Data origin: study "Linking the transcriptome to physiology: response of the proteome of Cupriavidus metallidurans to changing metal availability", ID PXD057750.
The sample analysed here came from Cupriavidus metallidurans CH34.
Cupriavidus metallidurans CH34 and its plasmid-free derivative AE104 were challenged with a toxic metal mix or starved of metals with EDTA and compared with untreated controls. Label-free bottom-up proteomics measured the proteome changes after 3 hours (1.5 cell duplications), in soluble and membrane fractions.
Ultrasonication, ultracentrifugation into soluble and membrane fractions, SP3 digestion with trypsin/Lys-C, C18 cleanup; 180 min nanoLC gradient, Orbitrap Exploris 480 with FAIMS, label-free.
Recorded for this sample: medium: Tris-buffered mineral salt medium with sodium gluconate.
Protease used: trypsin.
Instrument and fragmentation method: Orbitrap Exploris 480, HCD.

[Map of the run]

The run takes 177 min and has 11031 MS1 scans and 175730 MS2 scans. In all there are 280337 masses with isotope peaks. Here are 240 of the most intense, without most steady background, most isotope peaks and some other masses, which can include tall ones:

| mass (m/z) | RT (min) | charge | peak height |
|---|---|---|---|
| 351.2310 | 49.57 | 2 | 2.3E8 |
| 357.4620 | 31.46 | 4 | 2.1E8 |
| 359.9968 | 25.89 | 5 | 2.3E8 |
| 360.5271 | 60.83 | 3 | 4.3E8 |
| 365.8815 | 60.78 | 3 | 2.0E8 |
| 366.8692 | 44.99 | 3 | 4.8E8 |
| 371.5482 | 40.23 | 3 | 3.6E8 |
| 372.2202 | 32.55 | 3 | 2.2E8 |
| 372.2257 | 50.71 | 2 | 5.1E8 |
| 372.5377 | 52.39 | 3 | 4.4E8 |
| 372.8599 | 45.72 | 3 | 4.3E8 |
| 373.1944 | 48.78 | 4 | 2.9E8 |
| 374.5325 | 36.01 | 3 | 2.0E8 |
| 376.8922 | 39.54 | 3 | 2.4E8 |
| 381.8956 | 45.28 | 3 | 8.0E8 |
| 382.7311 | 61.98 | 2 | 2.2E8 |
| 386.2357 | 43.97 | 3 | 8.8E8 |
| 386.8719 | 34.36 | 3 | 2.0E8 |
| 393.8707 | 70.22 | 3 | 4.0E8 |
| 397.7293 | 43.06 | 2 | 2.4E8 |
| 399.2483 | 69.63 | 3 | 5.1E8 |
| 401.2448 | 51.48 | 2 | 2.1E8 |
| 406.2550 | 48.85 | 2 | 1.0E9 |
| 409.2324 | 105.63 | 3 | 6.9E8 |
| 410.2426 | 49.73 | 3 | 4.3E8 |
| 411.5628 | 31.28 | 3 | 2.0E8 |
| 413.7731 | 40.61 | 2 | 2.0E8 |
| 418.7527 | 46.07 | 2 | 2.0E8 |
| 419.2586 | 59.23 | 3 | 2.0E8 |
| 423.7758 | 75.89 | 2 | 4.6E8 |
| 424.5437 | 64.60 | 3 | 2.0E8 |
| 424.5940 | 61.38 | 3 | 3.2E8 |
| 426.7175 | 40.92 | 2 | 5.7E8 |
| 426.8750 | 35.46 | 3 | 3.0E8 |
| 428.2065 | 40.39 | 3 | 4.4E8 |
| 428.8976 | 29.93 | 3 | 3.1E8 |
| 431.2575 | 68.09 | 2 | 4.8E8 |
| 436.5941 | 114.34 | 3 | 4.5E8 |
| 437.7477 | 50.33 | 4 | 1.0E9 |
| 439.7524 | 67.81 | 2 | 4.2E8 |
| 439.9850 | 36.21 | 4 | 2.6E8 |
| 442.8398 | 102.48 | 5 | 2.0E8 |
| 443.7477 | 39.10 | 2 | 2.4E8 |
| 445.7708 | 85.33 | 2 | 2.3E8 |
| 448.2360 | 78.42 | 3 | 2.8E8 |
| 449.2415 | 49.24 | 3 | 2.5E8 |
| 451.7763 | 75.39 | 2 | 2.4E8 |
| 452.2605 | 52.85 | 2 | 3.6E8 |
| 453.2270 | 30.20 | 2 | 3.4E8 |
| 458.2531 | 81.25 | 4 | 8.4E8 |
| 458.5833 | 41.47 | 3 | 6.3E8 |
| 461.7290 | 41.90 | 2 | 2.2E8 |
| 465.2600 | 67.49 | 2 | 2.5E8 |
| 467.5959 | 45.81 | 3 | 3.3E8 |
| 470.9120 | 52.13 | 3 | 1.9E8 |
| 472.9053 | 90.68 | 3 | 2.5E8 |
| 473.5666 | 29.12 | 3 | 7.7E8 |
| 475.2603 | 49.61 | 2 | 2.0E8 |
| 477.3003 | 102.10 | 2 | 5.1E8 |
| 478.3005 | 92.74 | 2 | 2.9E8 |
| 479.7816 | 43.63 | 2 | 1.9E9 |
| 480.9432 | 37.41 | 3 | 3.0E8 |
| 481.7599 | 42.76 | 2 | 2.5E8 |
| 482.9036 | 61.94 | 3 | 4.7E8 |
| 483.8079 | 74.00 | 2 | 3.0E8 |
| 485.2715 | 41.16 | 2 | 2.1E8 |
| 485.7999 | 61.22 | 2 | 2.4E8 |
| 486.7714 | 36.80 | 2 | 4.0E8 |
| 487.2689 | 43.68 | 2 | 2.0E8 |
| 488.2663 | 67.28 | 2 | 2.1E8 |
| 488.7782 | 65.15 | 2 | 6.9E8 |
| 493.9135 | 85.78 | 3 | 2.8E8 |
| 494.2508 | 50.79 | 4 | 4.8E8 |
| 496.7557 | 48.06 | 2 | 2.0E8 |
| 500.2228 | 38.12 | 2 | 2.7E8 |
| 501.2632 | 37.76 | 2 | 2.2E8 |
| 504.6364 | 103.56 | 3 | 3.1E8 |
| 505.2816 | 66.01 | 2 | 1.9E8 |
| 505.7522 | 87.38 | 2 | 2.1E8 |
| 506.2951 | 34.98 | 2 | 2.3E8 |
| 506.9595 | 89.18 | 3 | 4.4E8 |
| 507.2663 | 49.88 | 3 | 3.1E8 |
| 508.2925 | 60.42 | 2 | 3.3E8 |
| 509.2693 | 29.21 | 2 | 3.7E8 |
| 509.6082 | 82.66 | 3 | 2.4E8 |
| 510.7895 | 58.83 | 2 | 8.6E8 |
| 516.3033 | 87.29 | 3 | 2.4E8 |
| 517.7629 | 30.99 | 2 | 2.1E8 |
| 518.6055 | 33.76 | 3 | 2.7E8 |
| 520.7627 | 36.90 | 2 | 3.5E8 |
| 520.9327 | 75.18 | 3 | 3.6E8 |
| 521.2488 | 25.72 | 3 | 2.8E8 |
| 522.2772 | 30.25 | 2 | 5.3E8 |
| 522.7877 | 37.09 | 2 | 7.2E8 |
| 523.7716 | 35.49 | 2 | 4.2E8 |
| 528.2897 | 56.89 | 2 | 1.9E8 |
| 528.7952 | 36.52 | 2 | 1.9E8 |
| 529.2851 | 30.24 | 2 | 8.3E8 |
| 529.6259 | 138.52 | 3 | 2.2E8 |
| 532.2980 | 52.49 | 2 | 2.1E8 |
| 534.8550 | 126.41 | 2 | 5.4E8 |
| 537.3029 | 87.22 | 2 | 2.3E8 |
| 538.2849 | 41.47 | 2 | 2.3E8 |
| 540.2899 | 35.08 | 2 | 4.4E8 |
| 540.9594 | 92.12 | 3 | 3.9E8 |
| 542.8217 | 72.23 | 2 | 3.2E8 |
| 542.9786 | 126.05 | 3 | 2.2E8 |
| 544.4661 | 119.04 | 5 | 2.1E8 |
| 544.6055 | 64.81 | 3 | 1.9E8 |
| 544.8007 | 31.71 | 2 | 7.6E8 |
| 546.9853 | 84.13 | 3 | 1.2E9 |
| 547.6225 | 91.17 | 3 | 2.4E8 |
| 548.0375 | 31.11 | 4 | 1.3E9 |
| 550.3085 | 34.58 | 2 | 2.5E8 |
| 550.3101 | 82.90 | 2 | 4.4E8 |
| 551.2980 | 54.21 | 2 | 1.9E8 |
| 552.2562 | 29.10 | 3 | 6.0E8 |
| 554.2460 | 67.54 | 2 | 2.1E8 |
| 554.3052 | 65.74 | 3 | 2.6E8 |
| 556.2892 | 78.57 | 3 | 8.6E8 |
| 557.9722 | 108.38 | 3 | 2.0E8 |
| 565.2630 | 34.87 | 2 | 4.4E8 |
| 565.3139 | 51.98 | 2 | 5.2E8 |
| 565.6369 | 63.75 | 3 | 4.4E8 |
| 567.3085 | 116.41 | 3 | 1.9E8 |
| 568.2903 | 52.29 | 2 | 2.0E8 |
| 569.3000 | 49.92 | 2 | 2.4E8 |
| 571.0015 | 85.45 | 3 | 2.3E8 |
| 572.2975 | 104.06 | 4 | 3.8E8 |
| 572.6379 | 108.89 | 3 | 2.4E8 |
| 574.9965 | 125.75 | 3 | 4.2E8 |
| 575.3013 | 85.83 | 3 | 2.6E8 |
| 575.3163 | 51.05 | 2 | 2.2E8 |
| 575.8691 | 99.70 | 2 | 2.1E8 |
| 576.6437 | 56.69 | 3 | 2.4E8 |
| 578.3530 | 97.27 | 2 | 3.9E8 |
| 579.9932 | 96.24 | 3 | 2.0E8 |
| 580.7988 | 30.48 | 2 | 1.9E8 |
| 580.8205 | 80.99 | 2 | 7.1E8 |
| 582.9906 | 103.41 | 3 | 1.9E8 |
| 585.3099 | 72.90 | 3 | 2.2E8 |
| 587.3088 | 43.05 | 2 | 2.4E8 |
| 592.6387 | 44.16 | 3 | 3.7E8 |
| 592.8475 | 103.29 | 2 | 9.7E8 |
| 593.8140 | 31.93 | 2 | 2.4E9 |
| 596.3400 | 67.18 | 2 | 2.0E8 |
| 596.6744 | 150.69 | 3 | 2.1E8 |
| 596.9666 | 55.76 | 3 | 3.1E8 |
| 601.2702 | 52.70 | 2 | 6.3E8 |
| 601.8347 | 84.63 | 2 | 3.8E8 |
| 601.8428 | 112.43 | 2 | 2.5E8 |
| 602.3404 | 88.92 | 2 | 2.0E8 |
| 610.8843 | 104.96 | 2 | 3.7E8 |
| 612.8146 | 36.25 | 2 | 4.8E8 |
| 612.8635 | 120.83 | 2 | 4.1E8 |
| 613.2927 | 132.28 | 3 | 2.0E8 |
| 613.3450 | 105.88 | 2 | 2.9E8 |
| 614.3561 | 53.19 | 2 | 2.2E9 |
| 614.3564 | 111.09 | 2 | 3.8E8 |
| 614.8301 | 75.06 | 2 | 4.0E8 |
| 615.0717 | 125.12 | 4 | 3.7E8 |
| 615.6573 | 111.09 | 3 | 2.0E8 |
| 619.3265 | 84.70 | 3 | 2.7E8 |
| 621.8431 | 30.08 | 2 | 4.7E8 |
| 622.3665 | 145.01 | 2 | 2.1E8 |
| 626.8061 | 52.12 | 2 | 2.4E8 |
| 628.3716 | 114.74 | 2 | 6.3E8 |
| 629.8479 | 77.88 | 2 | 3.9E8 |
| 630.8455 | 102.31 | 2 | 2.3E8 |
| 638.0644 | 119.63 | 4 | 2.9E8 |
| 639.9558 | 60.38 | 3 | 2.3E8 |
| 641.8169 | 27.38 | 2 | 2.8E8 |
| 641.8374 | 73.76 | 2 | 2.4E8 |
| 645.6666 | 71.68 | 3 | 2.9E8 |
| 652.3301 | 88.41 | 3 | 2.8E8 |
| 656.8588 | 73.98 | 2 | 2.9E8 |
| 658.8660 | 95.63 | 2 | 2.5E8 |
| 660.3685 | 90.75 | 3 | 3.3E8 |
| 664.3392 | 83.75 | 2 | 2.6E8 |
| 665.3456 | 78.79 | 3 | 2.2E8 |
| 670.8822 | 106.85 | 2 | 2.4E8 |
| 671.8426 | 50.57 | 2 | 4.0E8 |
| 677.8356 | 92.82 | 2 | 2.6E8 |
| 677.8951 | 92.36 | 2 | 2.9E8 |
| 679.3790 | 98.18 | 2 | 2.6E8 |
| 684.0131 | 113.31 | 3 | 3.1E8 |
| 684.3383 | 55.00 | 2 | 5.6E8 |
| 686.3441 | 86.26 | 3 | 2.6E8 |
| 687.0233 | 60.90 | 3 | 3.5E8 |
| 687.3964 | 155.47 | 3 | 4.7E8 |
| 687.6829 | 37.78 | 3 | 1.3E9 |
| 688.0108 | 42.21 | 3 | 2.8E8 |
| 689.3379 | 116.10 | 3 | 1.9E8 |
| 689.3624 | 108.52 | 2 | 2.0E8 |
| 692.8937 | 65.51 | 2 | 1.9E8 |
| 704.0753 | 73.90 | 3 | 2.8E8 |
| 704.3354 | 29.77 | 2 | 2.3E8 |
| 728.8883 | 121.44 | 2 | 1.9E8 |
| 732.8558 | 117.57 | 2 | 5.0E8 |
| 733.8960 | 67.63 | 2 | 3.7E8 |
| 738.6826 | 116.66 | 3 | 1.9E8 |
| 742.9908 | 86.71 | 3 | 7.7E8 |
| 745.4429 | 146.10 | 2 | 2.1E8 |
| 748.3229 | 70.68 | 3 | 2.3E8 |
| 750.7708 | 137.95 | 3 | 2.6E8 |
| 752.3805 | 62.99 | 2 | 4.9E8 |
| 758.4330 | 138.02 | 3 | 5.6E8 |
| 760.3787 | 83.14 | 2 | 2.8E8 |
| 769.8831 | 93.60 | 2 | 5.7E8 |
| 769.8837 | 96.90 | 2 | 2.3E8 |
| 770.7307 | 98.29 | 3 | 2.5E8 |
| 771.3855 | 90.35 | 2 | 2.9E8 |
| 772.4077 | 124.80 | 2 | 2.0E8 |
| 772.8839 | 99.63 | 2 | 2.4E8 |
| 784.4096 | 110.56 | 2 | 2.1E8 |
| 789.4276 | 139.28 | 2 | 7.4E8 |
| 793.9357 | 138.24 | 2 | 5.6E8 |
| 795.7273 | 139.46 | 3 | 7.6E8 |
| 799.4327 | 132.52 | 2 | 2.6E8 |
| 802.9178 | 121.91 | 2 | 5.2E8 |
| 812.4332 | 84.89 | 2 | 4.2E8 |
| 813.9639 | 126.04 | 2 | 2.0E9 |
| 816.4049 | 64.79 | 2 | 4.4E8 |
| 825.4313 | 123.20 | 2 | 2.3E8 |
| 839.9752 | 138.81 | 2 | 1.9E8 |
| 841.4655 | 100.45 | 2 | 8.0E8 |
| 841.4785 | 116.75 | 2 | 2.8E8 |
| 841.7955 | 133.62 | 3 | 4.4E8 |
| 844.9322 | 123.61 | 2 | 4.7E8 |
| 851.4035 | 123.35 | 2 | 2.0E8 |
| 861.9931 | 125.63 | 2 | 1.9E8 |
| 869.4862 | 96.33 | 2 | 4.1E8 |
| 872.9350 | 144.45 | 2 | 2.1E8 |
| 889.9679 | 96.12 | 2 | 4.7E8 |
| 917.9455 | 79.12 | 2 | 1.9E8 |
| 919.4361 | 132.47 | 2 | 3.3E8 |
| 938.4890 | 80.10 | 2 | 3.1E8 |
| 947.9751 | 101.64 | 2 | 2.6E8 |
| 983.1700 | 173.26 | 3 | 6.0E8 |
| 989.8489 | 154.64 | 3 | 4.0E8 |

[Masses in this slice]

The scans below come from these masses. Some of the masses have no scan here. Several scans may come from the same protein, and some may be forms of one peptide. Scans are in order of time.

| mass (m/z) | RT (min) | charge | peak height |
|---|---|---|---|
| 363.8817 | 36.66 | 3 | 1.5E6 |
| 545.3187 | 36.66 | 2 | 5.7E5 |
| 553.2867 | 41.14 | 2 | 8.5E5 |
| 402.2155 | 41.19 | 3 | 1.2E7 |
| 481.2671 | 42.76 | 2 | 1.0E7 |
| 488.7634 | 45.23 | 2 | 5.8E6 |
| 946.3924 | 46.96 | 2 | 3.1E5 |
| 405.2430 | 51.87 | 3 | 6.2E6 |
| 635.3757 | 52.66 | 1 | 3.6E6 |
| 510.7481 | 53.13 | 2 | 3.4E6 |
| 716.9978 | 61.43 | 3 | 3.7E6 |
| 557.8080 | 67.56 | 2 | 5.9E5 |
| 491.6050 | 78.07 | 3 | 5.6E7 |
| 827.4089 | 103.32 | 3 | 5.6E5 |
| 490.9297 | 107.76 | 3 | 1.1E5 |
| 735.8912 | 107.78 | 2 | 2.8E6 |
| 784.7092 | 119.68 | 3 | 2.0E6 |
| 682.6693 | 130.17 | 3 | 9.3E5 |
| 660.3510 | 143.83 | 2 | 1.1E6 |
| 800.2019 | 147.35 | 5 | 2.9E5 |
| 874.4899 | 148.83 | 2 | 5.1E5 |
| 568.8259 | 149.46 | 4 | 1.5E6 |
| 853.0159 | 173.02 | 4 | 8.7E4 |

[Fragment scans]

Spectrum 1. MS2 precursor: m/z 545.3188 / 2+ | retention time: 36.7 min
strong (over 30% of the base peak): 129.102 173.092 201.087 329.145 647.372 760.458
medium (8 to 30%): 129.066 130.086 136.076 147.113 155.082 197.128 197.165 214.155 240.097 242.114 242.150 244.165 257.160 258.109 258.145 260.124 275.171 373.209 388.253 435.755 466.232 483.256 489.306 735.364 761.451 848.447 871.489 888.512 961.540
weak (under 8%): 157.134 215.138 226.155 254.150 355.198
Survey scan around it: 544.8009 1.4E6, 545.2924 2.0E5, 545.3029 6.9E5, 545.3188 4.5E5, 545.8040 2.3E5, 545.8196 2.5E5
Interpretation: KLLAEAGYPK (prob. 90%)
Source protein: ABC-type dipeptide/oligopeptide/nickel transport system, substrate binding protein (dppA, Q1LEI6)
What each peak is: y1-H2O+ (129.102) | y1-NH3+ (130.086) | Y immonium (136.076) | y1+ (147.113) | y2-H2O+ (226.155) | y2+ (244.165) | y7+ (735.364) | y8+ (848.447) | y9+ (961.540)

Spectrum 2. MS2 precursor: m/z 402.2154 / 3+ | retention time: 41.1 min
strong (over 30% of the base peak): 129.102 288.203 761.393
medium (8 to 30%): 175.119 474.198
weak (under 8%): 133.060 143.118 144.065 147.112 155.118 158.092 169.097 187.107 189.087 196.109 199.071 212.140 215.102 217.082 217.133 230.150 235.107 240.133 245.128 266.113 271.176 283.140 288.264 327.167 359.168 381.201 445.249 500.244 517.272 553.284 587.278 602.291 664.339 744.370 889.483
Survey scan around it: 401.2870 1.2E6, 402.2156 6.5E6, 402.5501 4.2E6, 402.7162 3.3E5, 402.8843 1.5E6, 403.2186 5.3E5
Interpretation: VDTKPFNDIR (prob. 99%)
Source protein: ABC-type dipeptide/oligopeptide/nickel transport system, substrate binding protein (dppA, Q1LEI6)
What each peak is: y1-NH3+ (158.092) | y1+ (175.119) | a2+ (187.107) | int(DT-CO) (189.087) | int(DT-H2O) (199.071) | int(TK-H2O) (212.140) | b2+ (215.102) | int(DT) (217.082) | int(PF-CO) (217.133) | int(TK) (230.150) | int(PF) (245.128) | y2-NH3+ (271.176) | y2+ (288.203) | int(PFN) (359.168) | y6++ (381.201) | y7++ (445.249) | int(PFND) (474.198) | y4-NH3+ (500.244) | y4+ (517.272) | y9++ (553.284) | int(PFNDI) (587.278) | y5+ (664.339) | y6-NH3+ (744.370) | y6+ (761.393) | y7+ (889.483)

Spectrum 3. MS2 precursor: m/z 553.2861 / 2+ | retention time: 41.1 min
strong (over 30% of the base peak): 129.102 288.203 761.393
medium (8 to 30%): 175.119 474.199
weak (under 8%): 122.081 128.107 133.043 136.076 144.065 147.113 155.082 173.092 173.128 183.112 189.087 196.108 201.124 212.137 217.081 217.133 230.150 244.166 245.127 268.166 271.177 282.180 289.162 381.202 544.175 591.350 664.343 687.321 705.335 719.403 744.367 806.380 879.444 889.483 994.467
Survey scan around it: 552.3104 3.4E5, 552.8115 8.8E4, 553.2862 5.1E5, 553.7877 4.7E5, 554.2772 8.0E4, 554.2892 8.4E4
Relative to scan 2, this peptide measures about 99.07 Da lighter. Shared peaks include scan 2's y1+, y2+, y5+, y6+, y6++ and y7+.
Interpretation: DTKPFNDIR (prob. 99%)
Source protein: ABC-type dipeptide/oligopeptide/nickel transport system, substrate binding protein (dppA, Q1LEI6)
What each peak is: y1+ (175.119) | a2+ (189.087) | int(TK-H2O) (212.137) | b2+ (217.081) | int(PF-CO) (217.133) | int(TK) (230.150) | int(PF) (245.127) | y2-NH3+ (271.177) | y2+ (288.203) | y6++ (381.202) | int(PFND) (474.199) | y5+ (664.343) | y6-NH3+ (744.367) | y6+ (761.393) | y7+ (889.483)

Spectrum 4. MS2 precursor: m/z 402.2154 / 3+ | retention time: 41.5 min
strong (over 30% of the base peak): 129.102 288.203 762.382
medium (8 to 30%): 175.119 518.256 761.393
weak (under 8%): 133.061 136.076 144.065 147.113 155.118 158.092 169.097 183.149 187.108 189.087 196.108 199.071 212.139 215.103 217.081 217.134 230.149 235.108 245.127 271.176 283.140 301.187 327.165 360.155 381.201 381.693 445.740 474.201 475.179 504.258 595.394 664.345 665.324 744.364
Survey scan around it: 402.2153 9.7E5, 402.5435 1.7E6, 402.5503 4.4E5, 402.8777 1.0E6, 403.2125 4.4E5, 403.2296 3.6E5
Same precursor as scan 2 and at about the same time. Shared peaks include scan 2's b2+, y1+, y2+, y5+, y6+ and y6++.
Interpretation: VDTKPFNDIR (prob. 99%)
Source protein: ABC-type dipeptide/oligopeptide/nickel transport system, substrate binding protein (dppA, Q1LEI6)
What each peak is: y1-NH3+ (158.092) | y1+ (175.119) | a2+ (187.108) | b2+ (215.103) | y2-NH3+ (271.176) | y2+ (288.203) | y6++ (381.201) | int(PFND) (474.201) | y5+ (664.345) | y6-NH3+ (744.364) | y6+ (761.393)

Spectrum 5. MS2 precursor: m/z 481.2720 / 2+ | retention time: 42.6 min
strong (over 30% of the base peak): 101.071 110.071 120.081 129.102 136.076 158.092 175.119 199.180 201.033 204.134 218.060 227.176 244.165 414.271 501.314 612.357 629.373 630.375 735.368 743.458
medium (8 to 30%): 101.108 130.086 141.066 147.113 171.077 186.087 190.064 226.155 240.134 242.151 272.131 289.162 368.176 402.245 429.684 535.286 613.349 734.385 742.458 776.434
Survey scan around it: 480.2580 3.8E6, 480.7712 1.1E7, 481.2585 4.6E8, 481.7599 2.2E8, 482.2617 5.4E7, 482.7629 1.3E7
Against scan 1, this peptide measures about 128.09 Da lighter. Recurring here: that scan's y1+, y2+ and y7+.
Interpretation: LLAEAGYPK (prob. 99%)
Source protein: ABC-type dipeptide/oligopeptide/nickel transport system, substrate binding protein (dppA, Q1LEI6)
What each peak is: K immonium (101.108) | y1-H2O+ (129.102) | y1-NH3+ (130.086) | Y immonium (136.076) | y1+ (147.113) | a2+ (199.180) | y2-H2O+ (226.155) | b2+ (227.176) | y2+ (244.165) | y5+ (535.286) | y7+ (735.368)
Another precursor seems to contribute: GC[Carbamidomethyl]LQVLNR [z=2] - y1+ (175.119) | b2+ (218.060) | y2+ (289.162) | y3+ (402.245) | y4+ (501.314) | y5+ (629.373) | y6+ (742.458)

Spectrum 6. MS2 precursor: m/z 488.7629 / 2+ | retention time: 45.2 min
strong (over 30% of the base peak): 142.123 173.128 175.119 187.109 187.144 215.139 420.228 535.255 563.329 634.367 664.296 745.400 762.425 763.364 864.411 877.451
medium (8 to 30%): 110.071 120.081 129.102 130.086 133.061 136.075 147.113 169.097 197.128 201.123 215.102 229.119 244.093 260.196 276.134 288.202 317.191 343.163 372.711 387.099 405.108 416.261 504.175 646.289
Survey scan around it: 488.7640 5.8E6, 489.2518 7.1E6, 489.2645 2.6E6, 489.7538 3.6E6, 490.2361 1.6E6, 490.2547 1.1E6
Interpretation: VDQAFQIR (prob. 99%)
Source protein: ABC-type dipeptide/oligopeptide/nickel transport system, substrate binding protein (dppA, Q1LEI6)
What each peak is: F immonium (120.081) | y1+ (175.119) | a2+ (187.109) | b2+ (215.102) | y2+ (288.202) | b3+ (343.163) | y3+ (416.261) | y4+ (563.329) | y5+ (634.367) | y6-NH3+ (745.400) | y6+ (762.425) | y7+ (877.451)
Another precursor seems to contribute: ITVEDC[Carbamidomethyl]LK [z=2] - y1+ (147.113) | b2+ (215.139) | y2+ (260.196) | y3+ (420.228) | y4+ (535.255) | y5+ (664.296) | y6+ (763.364) | y7+ (864.411)

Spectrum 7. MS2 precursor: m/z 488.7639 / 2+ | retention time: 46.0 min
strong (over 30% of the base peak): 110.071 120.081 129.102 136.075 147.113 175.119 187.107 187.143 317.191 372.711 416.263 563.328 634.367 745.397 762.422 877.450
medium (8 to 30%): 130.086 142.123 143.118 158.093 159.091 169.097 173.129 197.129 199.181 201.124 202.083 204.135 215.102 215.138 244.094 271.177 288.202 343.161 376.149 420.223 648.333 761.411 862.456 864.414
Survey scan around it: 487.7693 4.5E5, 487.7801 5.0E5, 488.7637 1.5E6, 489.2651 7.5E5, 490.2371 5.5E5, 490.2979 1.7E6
Same precursor as scan 6. The peaks in common include scan 6's b3+, y1+, y2+, y3+, y4+, y5+, y6+ and y7+.
Interpretation: VDQAFQIR (prob. 99%)
Source protein: ABC-type dipeptide/oligopeptide/nickel transport system, substrate binding protein (dppA, Q1LEI6)
What each peak is: F immonium (120.081) | y1-NH3+ (158.093) | y1+ (175.119) | a2+ (187.107) | b2+ (215.102) | int(DQ) (244.094) | y2-NH3+ (271.177) | y2+ (288.202) | b3+ (343.161) | y3+ (416.263) | y4+ (563.328) | y5+ (634.367) | y6-NH3+ (745.397) | y6+ (762.422) | y7+ (877.450)

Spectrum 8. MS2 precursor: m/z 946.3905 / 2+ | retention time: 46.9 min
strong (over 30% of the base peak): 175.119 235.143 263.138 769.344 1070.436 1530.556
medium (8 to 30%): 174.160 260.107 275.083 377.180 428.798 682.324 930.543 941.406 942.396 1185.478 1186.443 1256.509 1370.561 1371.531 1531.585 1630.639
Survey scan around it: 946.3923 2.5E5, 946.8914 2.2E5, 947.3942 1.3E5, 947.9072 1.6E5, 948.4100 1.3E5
Interpretation: YVVC[Carbamidomethyl]NADEGDSGTFSDR (prob. 99%)
Source protein: NAD-dependent formate dehydrogenase beta subunit (fdsB, Q1LQY6)
What each peak is: y1+ (175.119) | a2+ (235.143) | int(VC[Carbamidomethyl]) (260.107) | b2+ (263.138) | int(C[Carbamidomethyl]N) (275.083) | y3+ (377.180) | y6+ (682.324) | y7+ (769.344) | y9+ (941.406) | y10+ (1070.436) | y11+ (1185.478) | y12+ (1256.509) | y13+ (1370.561) | y14+ (1530.556)

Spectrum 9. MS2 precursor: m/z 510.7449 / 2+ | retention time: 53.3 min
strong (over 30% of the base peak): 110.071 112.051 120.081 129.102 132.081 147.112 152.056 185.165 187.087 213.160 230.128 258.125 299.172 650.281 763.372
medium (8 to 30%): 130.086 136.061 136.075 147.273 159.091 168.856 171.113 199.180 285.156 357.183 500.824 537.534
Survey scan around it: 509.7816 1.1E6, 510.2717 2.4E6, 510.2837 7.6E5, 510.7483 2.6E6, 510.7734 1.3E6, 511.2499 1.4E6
Interpretation: AWIDQEMK (prob. 90%)
Source protein: ABC-type dipeptide/oligopeptide/nickel transport system, substrate binding protein (dppA, Q1LEI6)
What each peak is: y1-H2O+ (129.102) | y1-NH3+ (130.086) | y1+ (147.112) | W immonium (159.091) | a2+ (230.128) | b2+ (258.125) | y5+ (650.281) | y6+ (763.372)

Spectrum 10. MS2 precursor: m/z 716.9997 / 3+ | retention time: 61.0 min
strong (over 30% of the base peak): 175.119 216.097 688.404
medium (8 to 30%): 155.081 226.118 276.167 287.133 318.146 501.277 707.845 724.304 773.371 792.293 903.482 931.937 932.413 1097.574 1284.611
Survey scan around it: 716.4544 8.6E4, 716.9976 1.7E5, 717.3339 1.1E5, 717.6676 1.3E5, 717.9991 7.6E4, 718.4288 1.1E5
Interpretation: TNAPGYMMAN[Deamidated]GHTNPTTTLR (prob. 85%)
Source protein: ABC-type dipeptide/oligopeptide/nickel transport system, substrate binding protein (dppA, Q1LEI6)
What each peak is: int(PG) (155.081) | y1+ (175.119) | b2+ (216.097) | int(APG) (226.118) | b3+ (287.133) | int(PGY) (318.146) | y6+ (688.404) | y13++ (707.845) | y14++ (773.371) | y8+ (903.482) | y17++ (931.937) | y10+ (1097.574)

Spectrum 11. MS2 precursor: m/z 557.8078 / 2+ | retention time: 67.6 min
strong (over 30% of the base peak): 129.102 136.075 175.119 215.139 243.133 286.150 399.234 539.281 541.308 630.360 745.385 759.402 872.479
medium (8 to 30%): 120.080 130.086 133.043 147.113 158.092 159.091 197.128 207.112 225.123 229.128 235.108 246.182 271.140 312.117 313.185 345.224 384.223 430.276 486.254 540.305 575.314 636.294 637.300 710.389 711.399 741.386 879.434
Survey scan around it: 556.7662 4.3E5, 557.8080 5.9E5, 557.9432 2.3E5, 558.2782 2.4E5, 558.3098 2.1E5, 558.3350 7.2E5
Interpretation: ELIEAELAAR (prob. 90%)
Source protein: DUF1854 domain-containing protein (Rmet_0706, Q1LQI4)
What each peak is: y1-NH3+ (158.092) | y1+ (175.119) | a2+ (215.139) | b2-H2O+ (225.123) | y2-NH3+ (229.128) | b2+ (243.133) | y4+ (430.276) | y5-H2O+ (541.308) | y6+ (630.360) | y7-H2O+ (741.386) | y7+ (759.402) | y8+ (872.479)

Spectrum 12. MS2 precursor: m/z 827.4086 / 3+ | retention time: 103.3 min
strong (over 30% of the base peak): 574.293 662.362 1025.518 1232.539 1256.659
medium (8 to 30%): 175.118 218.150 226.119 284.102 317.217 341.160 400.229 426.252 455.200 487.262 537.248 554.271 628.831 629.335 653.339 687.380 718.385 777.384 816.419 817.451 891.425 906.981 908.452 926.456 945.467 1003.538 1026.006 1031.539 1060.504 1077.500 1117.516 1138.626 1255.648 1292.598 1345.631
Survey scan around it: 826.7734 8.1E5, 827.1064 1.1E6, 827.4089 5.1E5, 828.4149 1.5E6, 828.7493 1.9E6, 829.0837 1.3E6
Interpretation: KSFVAGQVWNASQWNDPAFTAR (prob. 90%)
Source protein: ABC-type dipeptide/oligopeptide/nickel transport system, substrate binding protein (dppA, Q1LEI6)
What each peak is: y1+ (175.118) | b8-H2O++ (400.229) | y6+ (662.362) | b7+ (718.385) | y7+ (777.384) | b8+ (817.451) | y8+ (891.425) | b9+ (1003.538) | y9+ (1077.500) | y11+ (1292.598) | y12-H2O+ (1345.631)

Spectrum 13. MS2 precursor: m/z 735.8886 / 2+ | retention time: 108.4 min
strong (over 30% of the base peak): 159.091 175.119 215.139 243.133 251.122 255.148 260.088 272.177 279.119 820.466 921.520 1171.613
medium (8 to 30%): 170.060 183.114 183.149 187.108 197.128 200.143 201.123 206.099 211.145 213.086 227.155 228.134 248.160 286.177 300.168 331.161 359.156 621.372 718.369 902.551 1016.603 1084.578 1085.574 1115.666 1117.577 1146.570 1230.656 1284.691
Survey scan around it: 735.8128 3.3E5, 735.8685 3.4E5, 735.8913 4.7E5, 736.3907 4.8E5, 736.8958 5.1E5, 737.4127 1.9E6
Interpretation: WLSYTGQYLALR (prob. 99%)
Source protein: ABC-type dipeptide/oligopeptide/nickel transport system, substrate binding protein (dppA, Q1LEI6)
What each peak is: W immonium (159.091) | y1+ (175.119) | a2+ (272.177) | b2+ (300.168) | y7+ (820.466) | y8+ (921.520) | y9+ (1084.578) | y9+ iso1 (1085.574) | y10+ (1171.613) | y11+ (1284.691)

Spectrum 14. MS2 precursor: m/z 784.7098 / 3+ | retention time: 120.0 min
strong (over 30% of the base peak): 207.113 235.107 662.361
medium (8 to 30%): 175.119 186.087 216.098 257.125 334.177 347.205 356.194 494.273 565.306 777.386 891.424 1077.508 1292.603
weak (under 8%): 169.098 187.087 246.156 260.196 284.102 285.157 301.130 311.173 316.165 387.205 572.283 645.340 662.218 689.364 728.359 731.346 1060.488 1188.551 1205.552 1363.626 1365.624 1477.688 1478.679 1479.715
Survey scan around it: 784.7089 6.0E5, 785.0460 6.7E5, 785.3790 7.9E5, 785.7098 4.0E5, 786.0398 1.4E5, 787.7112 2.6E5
Compared with scan 12, this peptide measures about 128.10 Da lighter. The peaks in common include scan 12's y1+, y6+, y7+, y8+, y9+ and y11+. Moved by the same mass: that scan's b8+ to 689.364 (b7+ here).
Interpretation: SFVAGQVWNASQWNDPAFTAR (prob. 99%)
Source protein: ABC-type dipeptide/oligopeptide/nickel transport system, substrate binding protein (dppA, Q1LEI6)
What each peak is: int(PA) (169.098) | y1+ (175.119) | int(GQ) (186.087) | a2+ (207.113) | int(SQ) (216.098) | b2+ (235.107) | y2+ (246.156) | int(AGQ) (257.125) | int(GQV) (285.157) | int(WN) (301.130) | b3-H2O+ (316.165) | b3+ (334.177) | y3+ (347.205) | int(VAGQ) (356.194) | b4-H2O+ (387.205) | y4+ (494.273) | y5+ (565.306) | b6-H2O+ (572.283) | y6-NH3+ (645.340) | y6+ (662.361) | b7+ (689.364) | y7+ (777.386) | y8+ (891.424) | y9-NH3+ (1060.488) | y9+ (1077.508) | y10-NH3+ (1188.551) | y10+ (1205.552) | y11+ (1292.603) | y12+ (1363.626) | y13+ (1477.688) | y13+ iso1 (1478.679)

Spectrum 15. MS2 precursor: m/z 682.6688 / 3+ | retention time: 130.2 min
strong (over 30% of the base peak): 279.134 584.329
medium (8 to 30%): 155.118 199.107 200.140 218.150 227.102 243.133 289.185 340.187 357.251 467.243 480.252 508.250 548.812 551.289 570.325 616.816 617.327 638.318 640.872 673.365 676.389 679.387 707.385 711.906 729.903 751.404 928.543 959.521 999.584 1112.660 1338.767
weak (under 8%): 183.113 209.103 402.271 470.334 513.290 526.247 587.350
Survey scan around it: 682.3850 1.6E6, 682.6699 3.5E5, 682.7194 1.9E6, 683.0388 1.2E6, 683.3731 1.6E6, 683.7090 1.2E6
Interpretation: IEIQPMEYGAYLSAMTTK (prob. 90%)
Source protein: ABC-type dipeptide/oligopeptide/nickel transport system, substrate binding protein (dppA, Q1LEI6)
What each peak is: b2+ (243.133) | b4-NH3+ (467.243) | y4+ (480.252) | y5+ (551.289) | y6+ (638.318) | y7+ (751.404)

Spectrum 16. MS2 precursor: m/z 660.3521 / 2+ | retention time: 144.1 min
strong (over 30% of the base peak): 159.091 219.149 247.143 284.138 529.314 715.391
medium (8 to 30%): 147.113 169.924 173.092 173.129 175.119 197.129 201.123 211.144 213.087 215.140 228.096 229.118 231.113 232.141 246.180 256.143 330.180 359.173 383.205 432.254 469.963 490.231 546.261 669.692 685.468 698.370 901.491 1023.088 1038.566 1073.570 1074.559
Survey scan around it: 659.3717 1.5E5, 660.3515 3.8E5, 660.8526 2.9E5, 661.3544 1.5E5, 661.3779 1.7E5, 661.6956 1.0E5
Interpretation: VFTAWWPWVK (prob. 99%)
Source protein: ABC-type dipeptide/oligopeptide/nickel transport system, substrate binding protein (dppA, Q1LEI6)
What each peak is: y1+ (147.113) | W immonium (159.091) | int(TA) (173.092) | a2+ (219.149) | y2+ (246.180) | b2+ (247.143) | int(WP-CO) (256.143) | int(WP) (284.138) | b3-H2O+ (330.180) | int(TAW) (359.173) | int(PWV) (383.205) | y3+ (432.254) | y4+ (529.314) | y5-NH3+ (698.370) | y5+ (715.391) | y8+ (1073.570)

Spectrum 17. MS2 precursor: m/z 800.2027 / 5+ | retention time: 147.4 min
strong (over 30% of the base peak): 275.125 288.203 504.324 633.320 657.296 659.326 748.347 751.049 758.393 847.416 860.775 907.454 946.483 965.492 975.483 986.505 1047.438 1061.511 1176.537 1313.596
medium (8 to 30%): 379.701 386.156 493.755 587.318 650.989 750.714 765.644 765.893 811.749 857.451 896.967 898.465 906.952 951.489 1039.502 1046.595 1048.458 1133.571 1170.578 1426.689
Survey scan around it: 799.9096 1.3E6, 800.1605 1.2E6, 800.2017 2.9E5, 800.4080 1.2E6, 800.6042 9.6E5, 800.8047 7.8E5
Interpretation: VAYGPVTEDDVSALFDAGFLHGGSHALSHGATAEIPFLK (prob. 60%)
Source protein: NAD-dependent formate dehydrogenase beta subunit (fdsB, Q1LQY6), if the peptide is right
What each peak is: y4+ (504.324) | b6+ (587.318) | y24+++ (811.749) | y25+++ (860.775) | y18++ (896.967) | y26+++ (898.465) | y19++ (965.492) | y10+ (1046.595) | y34+++ (1170.578)

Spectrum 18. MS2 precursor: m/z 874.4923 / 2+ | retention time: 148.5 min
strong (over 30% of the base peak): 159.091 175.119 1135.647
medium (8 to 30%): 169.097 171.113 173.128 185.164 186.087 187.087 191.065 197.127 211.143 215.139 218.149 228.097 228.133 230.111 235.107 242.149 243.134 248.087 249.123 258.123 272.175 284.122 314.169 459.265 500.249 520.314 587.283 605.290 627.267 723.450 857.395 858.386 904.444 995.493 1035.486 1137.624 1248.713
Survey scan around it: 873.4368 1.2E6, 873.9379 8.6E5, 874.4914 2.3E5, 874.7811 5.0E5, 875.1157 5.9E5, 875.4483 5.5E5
Interpretation: ELAWIPSLDGLPAPIR (prob. 80%)
Source protein: DUF1854 domain-containing protein (Rmet_0706, Q1LQI4), if the peptide is right
What each peak is: W immonium (159.091) | y1+ (175.119) | a2+ (215.139) | b2+ (243.134) | b3+ (314.169) | b4+ (500.249) | y7+ (723.450) | y11+ (1135.647)

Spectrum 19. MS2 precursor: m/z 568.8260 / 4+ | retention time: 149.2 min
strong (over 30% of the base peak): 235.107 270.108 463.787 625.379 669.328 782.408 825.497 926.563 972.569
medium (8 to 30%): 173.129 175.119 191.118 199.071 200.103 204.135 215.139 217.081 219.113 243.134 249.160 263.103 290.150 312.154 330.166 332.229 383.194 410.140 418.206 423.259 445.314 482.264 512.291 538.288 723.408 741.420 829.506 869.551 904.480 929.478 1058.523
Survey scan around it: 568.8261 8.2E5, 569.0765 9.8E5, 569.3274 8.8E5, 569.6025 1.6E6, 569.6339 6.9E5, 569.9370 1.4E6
Interpretation: none found
A peptide near this m/z would explain some peaks: GAAFAAC[Carbamidomethyl]EFIMDYLK [z=3] - b3+ (200.103) | b5+ (418.206) | y3+ (423.259) | y4+ (538.288) | y5+ (669.328) | y6+ (782.408) | y7+ (929.478) | y8+ (1058.523)

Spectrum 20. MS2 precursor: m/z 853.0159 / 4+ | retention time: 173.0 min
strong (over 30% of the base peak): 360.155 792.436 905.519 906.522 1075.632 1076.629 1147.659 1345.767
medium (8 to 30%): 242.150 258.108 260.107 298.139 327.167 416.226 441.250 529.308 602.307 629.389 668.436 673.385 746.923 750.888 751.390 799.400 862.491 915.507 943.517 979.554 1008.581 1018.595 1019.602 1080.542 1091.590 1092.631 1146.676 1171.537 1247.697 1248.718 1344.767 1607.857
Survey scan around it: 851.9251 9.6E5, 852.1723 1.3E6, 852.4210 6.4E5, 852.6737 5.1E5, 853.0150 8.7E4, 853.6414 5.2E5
Interpretation: AKPPLPALEGLFGKPTVINNVISLATVPVILAR (prob. 60%)
Source protein: NAD-dependent formate dehydrogenase beta subunit (fdsB, Q1LQY6), if the peptide is right
What each peak is: y6+ (668.436)

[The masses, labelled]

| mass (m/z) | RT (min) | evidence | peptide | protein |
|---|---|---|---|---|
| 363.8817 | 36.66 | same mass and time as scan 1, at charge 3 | KLLAEAGYPK | dppA |
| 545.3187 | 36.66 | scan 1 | KLLAEAGYPK | dppA |
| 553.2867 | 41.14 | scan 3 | DTKPFNDIR | dppA |
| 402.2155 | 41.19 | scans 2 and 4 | VDTKPFNDIR | dppA |
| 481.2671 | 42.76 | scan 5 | LLAEAGYPK | dppA |
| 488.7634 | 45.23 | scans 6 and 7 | VDQAFQIR | dppA |
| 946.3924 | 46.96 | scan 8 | YVVC[Carbamidomethyl]NADEGDSGTFSDR | fdsB |
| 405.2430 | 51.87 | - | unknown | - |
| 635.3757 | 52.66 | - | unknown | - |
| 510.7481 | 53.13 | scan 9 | AWIDQEMK | dppA |
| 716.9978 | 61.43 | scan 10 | TNAPGYMMAN[Deamidated]GHTNPTTTLR | dppA |
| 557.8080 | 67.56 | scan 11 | ELIEAELAAR | DUF1854 domain-containing protein (Q1LQI4) |
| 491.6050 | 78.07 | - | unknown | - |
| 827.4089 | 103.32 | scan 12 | KSFVAGQVWNASQWNDPAFTAR | dppA |
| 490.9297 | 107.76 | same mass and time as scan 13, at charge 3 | WLSYTGQYLALR | dppA |
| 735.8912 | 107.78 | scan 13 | WLSYTGQYLALR | dppA |
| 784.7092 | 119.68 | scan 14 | SFVAGQVWNASQWNDPAFTAR | dppA |
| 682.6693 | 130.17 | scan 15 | IEIQPMEYGAYLSAMTTK | dppA |
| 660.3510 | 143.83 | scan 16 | VFTAWWPWVK | dppA |
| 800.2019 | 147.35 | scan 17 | VAYGPVTEDDVSALFDAGFLHGGSHALSHGATAEIPFLK (uncertain) | fdsB, if the peptide is right |
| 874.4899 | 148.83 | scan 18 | ELAWIPSLDGLPAPIR (uncertain) | DUF1854 domain-containing protein (Q1LQI4), if the peptide is right |
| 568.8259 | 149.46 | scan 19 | unknown | - |
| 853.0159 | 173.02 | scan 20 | AKPPLPALEGLFGKPTVINNVISLATVPVILAR (uncertain) | fdsB, if the peptide is right |

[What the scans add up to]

- Scans 1, 2, 3, 4, 5, 6, 7, 9, 10, 12, 13, 14, 15 and 16: 12 peptides of ABC-type dipeptide/oligopeptide/nickel transport system, substrate binding protein (dppA, Q1LEI6). These scans cover residues 313-334, 395-404, 437-504, 534-543 and 563-570 of its 575 residues.